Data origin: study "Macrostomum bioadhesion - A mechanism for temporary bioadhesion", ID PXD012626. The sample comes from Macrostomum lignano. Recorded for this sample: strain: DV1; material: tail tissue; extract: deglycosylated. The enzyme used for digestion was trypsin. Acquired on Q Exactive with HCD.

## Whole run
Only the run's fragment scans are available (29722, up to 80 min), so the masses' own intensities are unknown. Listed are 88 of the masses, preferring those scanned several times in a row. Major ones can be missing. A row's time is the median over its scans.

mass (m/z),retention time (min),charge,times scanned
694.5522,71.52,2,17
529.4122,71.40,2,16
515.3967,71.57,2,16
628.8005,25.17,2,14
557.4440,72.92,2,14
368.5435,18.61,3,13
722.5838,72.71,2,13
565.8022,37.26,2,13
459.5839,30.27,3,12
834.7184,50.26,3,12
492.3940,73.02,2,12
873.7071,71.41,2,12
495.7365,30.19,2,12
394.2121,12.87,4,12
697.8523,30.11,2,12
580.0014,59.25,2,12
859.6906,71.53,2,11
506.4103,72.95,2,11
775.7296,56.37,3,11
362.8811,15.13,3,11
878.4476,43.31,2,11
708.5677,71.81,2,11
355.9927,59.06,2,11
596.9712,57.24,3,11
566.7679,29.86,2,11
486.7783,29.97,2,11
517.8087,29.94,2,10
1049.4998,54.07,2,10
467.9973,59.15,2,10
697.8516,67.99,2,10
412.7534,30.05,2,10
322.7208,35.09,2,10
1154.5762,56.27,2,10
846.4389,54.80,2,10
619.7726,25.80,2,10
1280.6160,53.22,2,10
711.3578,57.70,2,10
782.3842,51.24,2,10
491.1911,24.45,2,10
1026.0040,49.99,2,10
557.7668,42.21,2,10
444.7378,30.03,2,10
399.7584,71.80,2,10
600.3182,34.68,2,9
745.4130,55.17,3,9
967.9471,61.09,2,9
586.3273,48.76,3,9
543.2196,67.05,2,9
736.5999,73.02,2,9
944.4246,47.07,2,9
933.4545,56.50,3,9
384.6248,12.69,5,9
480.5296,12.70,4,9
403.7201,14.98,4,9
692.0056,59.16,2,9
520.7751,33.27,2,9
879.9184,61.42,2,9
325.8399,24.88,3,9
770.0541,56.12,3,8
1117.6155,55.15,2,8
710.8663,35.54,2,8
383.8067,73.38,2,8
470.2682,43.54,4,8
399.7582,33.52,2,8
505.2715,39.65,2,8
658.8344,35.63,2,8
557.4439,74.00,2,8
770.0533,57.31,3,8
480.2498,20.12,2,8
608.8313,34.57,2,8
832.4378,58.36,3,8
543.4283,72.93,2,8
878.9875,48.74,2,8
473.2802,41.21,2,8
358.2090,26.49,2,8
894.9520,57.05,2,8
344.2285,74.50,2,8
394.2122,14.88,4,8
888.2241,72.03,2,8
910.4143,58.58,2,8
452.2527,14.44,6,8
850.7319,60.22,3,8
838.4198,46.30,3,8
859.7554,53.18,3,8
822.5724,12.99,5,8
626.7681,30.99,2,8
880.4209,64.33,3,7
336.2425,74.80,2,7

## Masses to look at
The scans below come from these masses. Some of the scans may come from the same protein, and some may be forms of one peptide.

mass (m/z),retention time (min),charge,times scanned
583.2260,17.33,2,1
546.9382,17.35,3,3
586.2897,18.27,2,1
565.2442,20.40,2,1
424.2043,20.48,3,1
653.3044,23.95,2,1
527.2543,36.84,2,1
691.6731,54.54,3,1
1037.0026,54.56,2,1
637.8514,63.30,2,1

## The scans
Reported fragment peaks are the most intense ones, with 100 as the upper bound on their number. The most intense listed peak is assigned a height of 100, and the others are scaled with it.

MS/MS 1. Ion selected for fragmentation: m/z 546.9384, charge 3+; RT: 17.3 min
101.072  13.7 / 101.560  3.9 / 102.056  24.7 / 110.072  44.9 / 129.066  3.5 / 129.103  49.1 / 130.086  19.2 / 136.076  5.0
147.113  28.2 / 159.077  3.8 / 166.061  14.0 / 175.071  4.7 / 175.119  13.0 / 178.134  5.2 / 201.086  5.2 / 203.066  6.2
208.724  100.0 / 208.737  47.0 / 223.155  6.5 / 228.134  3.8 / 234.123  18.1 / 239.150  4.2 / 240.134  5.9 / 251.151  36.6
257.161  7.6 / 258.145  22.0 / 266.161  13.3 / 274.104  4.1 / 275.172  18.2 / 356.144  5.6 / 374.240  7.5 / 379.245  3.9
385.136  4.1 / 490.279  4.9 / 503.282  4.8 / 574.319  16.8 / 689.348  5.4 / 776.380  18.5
What each peak is:
ion	m/z
y1+	147.11
y2+	275.17
y3+	374.24
y4+	503.28
y5+	574.32
y6+	689.35
y7+	776.38
b2+	251.15
b3+	379.25
y1-H2O+	129.10
y1-NH3+	130.09
y2-H2O+	257.16
y2-NH3+	258.15
a2+	223.16
SDA internal	274.10
PEE internal	356.14
imm. Q	101.07
imm. E	102.06
imm. H	110.07
Peptide candidates:
  LHKPEEESDAEVQK | 99%

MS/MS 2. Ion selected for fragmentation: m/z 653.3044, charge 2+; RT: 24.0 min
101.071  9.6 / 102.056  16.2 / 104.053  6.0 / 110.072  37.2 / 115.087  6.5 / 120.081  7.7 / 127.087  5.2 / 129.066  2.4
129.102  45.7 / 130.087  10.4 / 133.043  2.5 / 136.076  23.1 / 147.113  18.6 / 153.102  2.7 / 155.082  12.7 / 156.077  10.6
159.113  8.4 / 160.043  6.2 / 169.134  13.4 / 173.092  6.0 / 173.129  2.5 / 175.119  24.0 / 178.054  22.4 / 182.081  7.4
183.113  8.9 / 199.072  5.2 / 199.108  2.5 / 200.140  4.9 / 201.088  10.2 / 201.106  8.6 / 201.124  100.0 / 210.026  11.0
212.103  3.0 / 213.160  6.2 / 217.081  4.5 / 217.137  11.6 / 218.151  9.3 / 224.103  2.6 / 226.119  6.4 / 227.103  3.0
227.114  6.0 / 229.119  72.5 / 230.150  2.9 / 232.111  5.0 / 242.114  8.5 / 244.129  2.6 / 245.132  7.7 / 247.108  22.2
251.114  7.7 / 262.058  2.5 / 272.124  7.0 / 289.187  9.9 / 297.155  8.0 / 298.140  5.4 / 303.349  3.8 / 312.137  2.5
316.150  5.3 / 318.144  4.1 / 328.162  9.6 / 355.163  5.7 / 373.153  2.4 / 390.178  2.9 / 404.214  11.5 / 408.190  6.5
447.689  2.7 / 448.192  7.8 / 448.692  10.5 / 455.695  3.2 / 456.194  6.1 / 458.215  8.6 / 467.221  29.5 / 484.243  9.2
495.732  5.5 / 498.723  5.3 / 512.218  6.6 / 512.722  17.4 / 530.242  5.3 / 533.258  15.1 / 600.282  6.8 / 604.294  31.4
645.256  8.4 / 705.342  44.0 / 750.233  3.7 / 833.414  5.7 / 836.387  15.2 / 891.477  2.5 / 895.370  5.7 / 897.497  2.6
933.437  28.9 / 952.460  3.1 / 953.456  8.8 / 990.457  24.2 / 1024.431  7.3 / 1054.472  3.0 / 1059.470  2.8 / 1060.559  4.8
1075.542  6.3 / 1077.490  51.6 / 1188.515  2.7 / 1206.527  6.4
What each peak is:
ion	m/z
y1+	147.11
y2+	218.15
y3+	289.19
y4+	404.21
y5+	533.26
y6+	604.29
y7+	705.34
y8+	836.39
y9+	933.44
y9++	467.22
y10+	990.46
y10++	495.73
y11+	1077.49
y12+	1206.53
b2+	229.12
b3+	316.15
y1-H2O+	129.10
y1-NH3+	130.09
y2-H2O+	200.14
y9-H2O++	458.22
y11-H2O+	1059.47
y11-H2O++	530.24
y12-H2O+	1188.52
b3-H2O+	298.14
b4-H2O+	355.16
a2+	201.12
GP-CO internal	127.09
GP internal	155.08
TA internal	173.09
ES-H2O internal	199.07
AE internal	201.09
ES internal	217.08
SGP-H2O internal	224.10
SGP internal	242.11
SGPM internal	373.15
PMTAED internal	645.26
imm. E	102.06
imm. M	104.05
Peptide candidates:
  VESGPMTAEDAAK | 99%

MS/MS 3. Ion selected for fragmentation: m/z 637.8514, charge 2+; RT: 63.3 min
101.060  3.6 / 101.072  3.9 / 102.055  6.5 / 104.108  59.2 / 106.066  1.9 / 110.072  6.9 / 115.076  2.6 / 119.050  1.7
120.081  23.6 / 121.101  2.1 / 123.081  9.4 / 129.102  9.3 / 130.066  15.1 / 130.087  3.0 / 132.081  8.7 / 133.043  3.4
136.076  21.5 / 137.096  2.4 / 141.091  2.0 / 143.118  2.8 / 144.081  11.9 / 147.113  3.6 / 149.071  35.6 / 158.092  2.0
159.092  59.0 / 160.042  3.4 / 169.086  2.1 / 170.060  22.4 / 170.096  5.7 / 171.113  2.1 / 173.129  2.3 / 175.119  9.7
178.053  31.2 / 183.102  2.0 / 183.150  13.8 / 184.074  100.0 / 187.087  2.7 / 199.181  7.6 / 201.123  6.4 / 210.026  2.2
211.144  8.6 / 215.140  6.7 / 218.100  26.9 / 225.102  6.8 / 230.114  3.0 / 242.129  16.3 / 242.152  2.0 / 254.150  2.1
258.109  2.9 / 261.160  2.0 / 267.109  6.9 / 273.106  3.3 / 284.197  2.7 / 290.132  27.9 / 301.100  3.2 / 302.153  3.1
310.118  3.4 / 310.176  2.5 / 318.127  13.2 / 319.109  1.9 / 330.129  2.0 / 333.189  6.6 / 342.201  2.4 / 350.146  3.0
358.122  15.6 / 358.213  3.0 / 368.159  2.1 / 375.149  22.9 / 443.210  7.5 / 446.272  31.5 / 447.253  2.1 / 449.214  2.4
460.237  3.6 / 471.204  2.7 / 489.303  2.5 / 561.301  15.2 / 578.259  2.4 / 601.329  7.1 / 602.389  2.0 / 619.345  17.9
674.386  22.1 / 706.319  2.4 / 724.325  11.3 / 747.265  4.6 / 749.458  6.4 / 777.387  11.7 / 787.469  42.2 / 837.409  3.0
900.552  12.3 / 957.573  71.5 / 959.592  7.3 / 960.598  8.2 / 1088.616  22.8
What each peak is:
ion	m/z
y1+	175.12
y3+	333.19
y4+	446.27
y5+	561.30
y6+	674.39
y7+	787.47
y8+	900.55
y9+	957.57
y10+	1088.62
b2+	318.13
b3+	375.15
y1-NH3+	158.09
a2+	290.13
GIL internal	284.20
MGI internal	302.15
LLD internal	342.20
imm. W	159.09
Peptide candidates:
  WMGILLDLTGR | 99%

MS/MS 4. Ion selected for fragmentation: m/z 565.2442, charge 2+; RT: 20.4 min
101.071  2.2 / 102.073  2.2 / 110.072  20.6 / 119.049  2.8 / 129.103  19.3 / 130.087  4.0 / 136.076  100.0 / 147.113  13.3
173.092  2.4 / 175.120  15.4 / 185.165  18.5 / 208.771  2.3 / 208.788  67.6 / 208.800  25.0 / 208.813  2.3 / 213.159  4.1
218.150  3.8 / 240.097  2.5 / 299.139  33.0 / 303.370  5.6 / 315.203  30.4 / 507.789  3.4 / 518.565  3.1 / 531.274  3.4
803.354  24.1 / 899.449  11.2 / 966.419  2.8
What each peak is:
ion	m/z
y1+	147.11
y2+	218.15
y3+	315.20
y8+	803.35
y9+	966.42
y1-H2O+	129.10
y1-NH3+	130.09
a2+	299.14
imm. Y	136.08
Peptide candidates:
  YYGSDNDPAK | 90%

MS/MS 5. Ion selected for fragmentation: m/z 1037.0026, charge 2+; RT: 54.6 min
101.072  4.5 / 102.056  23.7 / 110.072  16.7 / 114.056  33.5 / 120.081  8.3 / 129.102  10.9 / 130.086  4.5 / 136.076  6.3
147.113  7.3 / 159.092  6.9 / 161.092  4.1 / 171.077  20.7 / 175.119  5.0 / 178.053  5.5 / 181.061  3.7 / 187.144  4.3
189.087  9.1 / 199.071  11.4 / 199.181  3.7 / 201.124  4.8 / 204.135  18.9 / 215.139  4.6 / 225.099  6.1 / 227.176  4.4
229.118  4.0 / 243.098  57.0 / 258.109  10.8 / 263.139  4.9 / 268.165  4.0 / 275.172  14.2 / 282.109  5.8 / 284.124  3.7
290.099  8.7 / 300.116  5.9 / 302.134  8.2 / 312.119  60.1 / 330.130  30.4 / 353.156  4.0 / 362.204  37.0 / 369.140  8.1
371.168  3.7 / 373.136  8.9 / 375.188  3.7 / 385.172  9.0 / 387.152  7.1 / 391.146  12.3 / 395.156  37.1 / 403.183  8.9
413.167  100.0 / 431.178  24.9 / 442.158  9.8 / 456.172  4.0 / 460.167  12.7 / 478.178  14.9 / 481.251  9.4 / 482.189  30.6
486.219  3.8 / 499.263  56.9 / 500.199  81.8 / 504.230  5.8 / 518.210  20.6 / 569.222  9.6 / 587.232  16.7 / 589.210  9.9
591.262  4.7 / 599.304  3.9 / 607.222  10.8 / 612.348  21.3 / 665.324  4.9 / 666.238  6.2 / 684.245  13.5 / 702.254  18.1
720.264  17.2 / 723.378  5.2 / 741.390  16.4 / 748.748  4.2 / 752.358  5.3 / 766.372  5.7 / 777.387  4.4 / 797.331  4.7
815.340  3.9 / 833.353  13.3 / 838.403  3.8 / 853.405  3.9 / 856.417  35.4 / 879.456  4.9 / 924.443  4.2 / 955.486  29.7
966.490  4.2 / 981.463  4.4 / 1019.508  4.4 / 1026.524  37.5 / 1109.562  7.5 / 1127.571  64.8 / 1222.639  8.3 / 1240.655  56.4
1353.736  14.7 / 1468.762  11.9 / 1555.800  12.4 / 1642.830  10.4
What each peak is:
ion	m/z
y1+	147.11
y2+	204.14
y3+	275.17
y4+	362.20
y5+	499.26
y6+	612.35
y7+	741.39
y8+	856.42
y9+	955.49
y10+	1026.52
y11+	1127.57
y12+	1240.66
y13+	1353.74
y14+	1468.76
y15+	1555.80
y16+	1642.83
b1+	114.06
b2+	243.10
b3+	330.13
b4+	431.18
b5+	518.21
b7+	720.26
b8+	833.35
y1-H2O+	129.10
y1-NH3+	130.09
y5-H2O+	481.25
y7-H2O+	723.38
y8-H2O+	838.40
y11-H2O+	1109.56
y12-H2O+	1222.64
b3-H2O+	312.12
b4-H2O+	413.17
b5-H2O+	500.20
b6-H2O+	587.23
b7-H2O+	702.25
b8-H2O+	815.34
a3+	302.13
a4+	403.18
ST-CO internal	161.09
ST-H2O internal	171.08
LT-CO internal	187.14
ST internal	189.09
IL-CO internal	199.18
DI-CO internal	201.12
LT internal	215.14
HS internal	225.10
IL internal	227.18
DI internal	229.12
SSD internal	290.10
HSAG internal	353.16
TSSD internal	391.15
imm. E	102.06
imm. H	110.07
Peptide candidates:
  [+42.0106]-AESTSSDILTAVDELHSAGK | 99%

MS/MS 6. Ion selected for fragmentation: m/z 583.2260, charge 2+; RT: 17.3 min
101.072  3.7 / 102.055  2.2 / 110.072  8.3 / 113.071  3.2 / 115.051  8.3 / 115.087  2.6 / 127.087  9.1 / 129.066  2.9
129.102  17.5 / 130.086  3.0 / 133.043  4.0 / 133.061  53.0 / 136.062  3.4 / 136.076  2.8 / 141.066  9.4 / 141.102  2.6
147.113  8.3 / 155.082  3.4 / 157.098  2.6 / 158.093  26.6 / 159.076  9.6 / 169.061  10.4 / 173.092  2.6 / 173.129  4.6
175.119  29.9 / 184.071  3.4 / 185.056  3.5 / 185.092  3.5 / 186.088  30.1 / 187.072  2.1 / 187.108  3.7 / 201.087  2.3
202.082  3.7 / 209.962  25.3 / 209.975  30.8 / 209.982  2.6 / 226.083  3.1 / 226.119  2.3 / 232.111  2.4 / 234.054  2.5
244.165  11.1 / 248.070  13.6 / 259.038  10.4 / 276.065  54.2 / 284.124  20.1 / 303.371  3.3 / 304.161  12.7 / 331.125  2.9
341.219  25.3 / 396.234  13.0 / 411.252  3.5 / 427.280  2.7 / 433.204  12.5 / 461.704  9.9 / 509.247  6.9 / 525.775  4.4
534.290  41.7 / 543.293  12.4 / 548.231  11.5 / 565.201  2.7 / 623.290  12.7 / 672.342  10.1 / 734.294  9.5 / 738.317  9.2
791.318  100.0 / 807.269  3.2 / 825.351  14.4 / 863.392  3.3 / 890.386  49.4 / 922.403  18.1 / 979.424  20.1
What each peak is:
ion	m/z
y1+	175.12
y2+	304.16
y3+	433.20
y4+	548.23
y6+	734.29
y7+	791.32
y8+	890.39
b2+	276.07
y1-NH3+	158.09
a2+	248.07
imm. E	102.06
imm. C(cam)	133.04
Peptide candidates:
  DC[+57.0215]VGGEDEER | 99%
Likely also present: NAGPSDNGNYR [z=2] - b2+ 186.09, y4+ 509.25, y5+ 623.29, y6+ 738.32, y7+ 825.35, y8+ 922.40, y9+ 979.42

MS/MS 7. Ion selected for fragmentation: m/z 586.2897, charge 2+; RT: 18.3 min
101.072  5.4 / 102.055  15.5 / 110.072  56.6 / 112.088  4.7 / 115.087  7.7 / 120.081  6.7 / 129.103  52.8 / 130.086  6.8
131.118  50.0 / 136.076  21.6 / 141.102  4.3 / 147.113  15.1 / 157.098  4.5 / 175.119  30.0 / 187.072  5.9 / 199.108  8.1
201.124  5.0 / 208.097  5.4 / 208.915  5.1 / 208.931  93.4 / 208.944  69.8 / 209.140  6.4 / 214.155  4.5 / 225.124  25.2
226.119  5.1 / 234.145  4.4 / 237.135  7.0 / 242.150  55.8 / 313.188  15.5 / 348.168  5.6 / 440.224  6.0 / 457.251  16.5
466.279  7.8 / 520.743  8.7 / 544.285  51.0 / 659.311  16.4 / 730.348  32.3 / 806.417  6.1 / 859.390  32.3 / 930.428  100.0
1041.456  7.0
What each peak is:
ion	m/z
y1+	175.12
y4+	457.25
y5+	544.29
y6+	659.31
y7+	730.35
y8+	859.39
y9+	930.43
b2+	242.15
b3+	313.19
y4-NH3+	440.22
y10-NH3+	1041.46
y10-H2O++	520.74
b2-NH3+	225.12
a2+	214.16
AD internal	187.07
PQ internal	226.12
imm. Q	101.07
imm. E	102.06
imm. R-NH3	112.09
Peptide candidates:
  LQAEADSGPQR | 99%

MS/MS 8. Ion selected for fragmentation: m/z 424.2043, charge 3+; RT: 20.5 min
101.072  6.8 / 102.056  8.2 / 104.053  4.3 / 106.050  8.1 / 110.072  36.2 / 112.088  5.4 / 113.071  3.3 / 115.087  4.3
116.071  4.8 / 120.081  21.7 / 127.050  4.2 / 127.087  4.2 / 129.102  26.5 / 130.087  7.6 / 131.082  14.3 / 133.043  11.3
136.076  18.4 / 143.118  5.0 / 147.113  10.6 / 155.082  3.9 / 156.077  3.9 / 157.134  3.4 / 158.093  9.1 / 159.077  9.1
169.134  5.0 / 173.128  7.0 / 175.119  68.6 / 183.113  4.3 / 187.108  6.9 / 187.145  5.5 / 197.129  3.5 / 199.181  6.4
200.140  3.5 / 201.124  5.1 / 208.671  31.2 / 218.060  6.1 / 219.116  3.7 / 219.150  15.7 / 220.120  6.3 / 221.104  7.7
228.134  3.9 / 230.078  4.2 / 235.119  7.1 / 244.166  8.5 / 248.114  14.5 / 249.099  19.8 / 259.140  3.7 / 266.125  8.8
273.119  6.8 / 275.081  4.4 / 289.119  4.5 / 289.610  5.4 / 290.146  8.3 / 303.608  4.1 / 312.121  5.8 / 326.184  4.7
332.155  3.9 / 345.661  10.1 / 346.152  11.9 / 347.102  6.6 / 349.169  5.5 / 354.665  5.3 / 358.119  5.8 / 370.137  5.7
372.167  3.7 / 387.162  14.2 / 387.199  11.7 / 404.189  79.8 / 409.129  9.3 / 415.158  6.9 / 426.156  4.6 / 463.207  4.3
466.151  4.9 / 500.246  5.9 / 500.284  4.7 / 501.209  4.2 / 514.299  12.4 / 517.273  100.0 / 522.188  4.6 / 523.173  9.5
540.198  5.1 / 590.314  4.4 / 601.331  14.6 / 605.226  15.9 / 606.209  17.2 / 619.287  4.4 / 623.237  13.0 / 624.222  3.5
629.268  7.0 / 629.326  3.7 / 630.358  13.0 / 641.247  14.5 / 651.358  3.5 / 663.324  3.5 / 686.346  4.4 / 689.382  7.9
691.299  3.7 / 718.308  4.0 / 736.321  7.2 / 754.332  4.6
What each peak is:
ion	m/z
y1+	175.12
y2+	290.15
y3+	404.19
y4+	517.27
y4++	259.14
y5+	630.36
b2+	266.13
b3+	426.16
b5+	540.20
b6+	641.25
b7+	754.33
y1-NH3+	158.09
y2-NH3+	273.12
y3-NH3+	387.16
y4-NH3+	500.25
b2-H2O+	248.11
b2-NH3+	249.10
b3-NH3+	409.13
b4-NH3+	466.15
b5-H2O+	522.19
b5-NH3+	523.17
b6-H2O+	623.24
b6-NH3+	624.22
b6-H2O++	312.12
b7-H2O+	736.32
a1+	101.07
GT-CO internal	131.08
GT internal	159.08
IN-CO internal	200.14
C[+57.0215]G internal	218.06
IN internal	228.13
ND internal	230.08
C[+57.0215]GG internal	275.08
imm. H	110.07
imm. R-NH3	112.09
imm. C(cam)	133.04
Peptide candidates:
  QHC[+57.0215]GGTIINDR | 99%

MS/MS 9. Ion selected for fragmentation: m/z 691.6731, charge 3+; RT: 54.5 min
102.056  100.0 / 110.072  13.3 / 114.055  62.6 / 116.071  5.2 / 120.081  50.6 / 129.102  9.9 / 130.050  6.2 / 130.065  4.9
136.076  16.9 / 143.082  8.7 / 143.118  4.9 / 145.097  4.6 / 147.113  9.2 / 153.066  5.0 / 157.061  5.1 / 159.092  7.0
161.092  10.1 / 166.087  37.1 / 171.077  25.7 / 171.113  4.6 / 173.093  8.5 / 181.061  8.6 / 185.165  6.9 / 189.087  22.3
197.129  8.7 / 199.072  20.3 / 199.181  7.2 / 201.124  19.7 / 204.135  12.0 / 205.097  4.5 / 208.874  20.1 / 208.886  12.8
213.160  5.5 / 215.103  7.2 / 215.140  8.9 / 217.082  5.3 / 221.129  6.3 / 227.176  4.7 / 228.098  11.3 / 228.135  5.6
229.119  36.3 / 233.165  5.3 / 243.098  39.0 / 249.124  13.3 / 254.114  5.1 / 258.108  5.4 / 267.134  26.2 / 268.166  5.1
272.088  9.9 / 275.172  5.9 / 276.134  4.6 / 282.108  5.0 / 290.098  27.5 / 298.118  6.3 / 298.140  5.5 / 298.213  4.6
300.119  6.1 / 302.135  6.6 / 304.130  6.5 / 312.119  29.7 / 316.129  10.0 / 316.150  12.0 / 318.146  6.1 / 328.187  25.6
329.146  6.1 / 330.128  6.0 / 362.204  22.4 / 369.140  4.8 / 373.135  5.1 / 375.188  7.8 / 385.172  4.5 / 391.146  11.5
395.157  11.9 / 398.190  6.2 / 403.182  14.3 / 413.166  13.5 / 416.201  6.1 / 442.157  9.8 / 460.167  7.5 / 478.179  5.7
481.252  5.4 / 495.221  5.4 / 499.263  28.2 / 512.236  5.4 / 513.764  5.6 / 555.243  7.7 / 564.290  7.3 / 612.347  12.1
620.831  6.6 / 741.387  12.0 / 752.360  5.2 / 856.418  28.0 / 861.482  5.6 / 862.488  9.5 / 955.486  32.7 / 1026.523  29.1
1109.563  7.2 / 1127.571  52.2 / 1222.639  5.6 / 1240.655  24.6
Same neutral mass as scan 5, in a different charge state and at about the same time. The peaks in common include scan 5's y5+, y6+, y7+, y8+, y9+, y10+, y11+ and y12+.
What each peak is:
ion	m/z
y1+	147.11
y2+	204.14
y3+	275.17
y4+	362.20
y5+	499.26
y6+	612.35
y7+	741.39
y8+	856.42
y9+	955.49
y10+	1026.52
y10++	513.76
y11+	1127.57
y11++	564.29
y12+	1240.66
y12++	620.83
b1+	114.06
b2+	243.10
b3+	330.13
y1-H2O+	129.10
y4-NH3++	173.09
y5-H2O+	481.25
y11-H2O+	1109.56
y12-H2O+	1222.64
b3-H2O+	312.12
b4-H2O+	413.17
a2+	215.10
a3+	302.14
SSD-H2O internal	272.09
SSD internal	290.10
SDI-H2O internal	298.14
SDI internal	316.15
TSSD internal	391.15
SSDI internal	403.18
DELH internal	495.22
imm. E	102.06
imm. H	110.07
Peptide candidates:
  [+42.0106]-AESTSSDILTAVDELHSAGK | 99%

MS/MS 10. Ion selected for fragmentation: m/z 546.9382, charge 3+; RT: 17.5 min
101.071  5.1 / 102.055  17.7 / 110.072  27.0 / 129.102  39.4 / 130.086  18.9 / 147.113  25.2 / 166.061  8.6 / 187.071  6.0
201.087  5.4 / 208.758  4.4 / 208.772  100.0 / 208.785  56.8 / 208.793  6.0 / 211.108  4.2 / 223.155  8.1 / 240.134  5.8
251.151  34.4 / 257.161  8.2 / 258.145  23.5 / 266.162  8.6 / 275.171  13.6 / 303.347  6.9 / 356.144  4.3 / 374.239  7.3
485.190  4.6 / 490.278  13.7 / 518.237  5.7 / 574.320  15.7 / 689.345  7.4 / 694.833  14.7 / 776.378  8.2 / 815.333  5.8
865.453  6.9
Same precursor as scan 1 and at about the same time. The peaks in common include that scan's b2+, y1+, y2+, y3+, y5+, y6+ and y7+.
What each peak is:
ion	m/z
y1+	147.11
y2+	275.17
y3+	374.24
y5+	574.32
y6+	689.35
y7+	776.38
y12++	694.83
b2+	251.15
y1-H2O+	129.10
y1-NH3+	130.09
y2-H2O+	257.16
y2-NH3+	258.15
a2+	223.16
PEE internal	356.14
PEEE internal	485.19
imm. Q	101.07
imm. E	102.06
imm. H	110.07
Peptide candidates:
  LHKPEEESDAEVQK | 99%

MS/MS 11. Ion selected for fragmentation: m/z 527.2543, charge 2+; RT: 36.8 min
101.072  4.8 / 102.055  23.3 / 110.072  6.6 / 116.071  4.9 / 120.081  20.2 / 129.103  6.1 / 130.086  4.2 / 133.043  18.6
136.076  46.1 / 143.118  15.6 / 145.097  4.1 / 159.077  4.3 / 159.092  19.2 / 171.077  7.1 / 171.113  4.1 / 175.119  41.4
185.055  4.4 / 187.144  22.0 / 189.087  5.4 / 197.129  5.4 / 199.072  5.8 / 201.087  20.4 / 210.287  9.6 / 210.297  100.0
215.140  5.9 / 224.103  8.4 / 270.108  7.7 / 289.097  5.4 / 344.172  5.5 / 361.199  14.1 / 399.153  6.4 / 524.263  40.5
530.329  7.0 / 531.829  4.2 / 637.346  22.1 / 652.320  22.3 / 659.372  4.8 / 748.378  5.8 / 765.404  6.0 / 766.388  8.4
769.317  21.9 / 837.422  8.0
What each peak is:
ion	m/z
y1+	175.12
y2+	361.20
y3+	524.26
y4+	637.35
y5+	766.39
y6+	837.42
y2-NH3+	344.17
y5-H2O+	748.38
b2-H2O+	199.07
b3-H2O+	270.11
b4-H2O+	399.15
a1+	102.06
a2+	189.09
SA internal	159.08
AE internal	201.09
imm. Y	136.08
imm. W	159.09
Peptide candidates:
  ESAEIYWR | 99%

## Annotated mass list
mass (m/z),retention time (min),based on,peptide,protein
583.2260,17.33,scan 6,DC[+57.0215]VGGEDEER,Serine protease 12 (A0A267FDY5)
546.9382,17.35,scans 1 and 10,LHKPEEESDAEVQK,Serine protease 12 (A0A267FDY5)
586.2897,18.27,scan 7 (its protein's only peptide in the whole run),LQAEADSGPQR,protein disulfide-isomerase (A0A267GV54) (rests on one peptide)
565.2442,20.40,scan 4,YYGSDNDPAK,Serine protease 12 (A0A267FDY5)
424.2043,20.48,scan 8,QHC[+57.0215]GGTIINDR,Serine protease 12 (A0A267FDY5)
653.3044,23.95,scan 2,VESGPMTAEDAAK,Serine protease 12 (A0A267FDY5)
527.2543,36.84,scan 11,ESAEIYWR,Regulator of microtubule dynamics protein 1 (A0A267EID1)
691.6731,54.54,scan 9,[+42.0106]-AESTSSDILTAVDELHSAGK,Regulator of microtubule dynamics protein 1 (A0A267EID1)
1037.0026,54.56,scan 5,[+42.0106]-AESTSSDILTAVDELHSAGK,Regulator of microtubule dynamics protein 1 (A0A267EID1)
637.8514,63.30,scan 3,WMGILLDLTGR,Regulator of microtubule dynamics protein 1 (A0A267EID1)

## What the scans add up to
- Scans 1, 2, 4, 6, 8 and 10: 5 peptides of Serine protease 12 (BOX15_Mlig019787g1, A0A267FDY5). These scans cover residues 63-72, 230-242, 503-512, 558-571 and 1018-1028 of its 1231 residues.
- Scans 3, 5, 9 and 11: 3 peptides of Regulator of microtubule dynamics protein 1 (BOX15_Mlig023913g1, A0A267EID1). These scans cover residues 11-30, 47-54 and 100-110 of its 244 residues.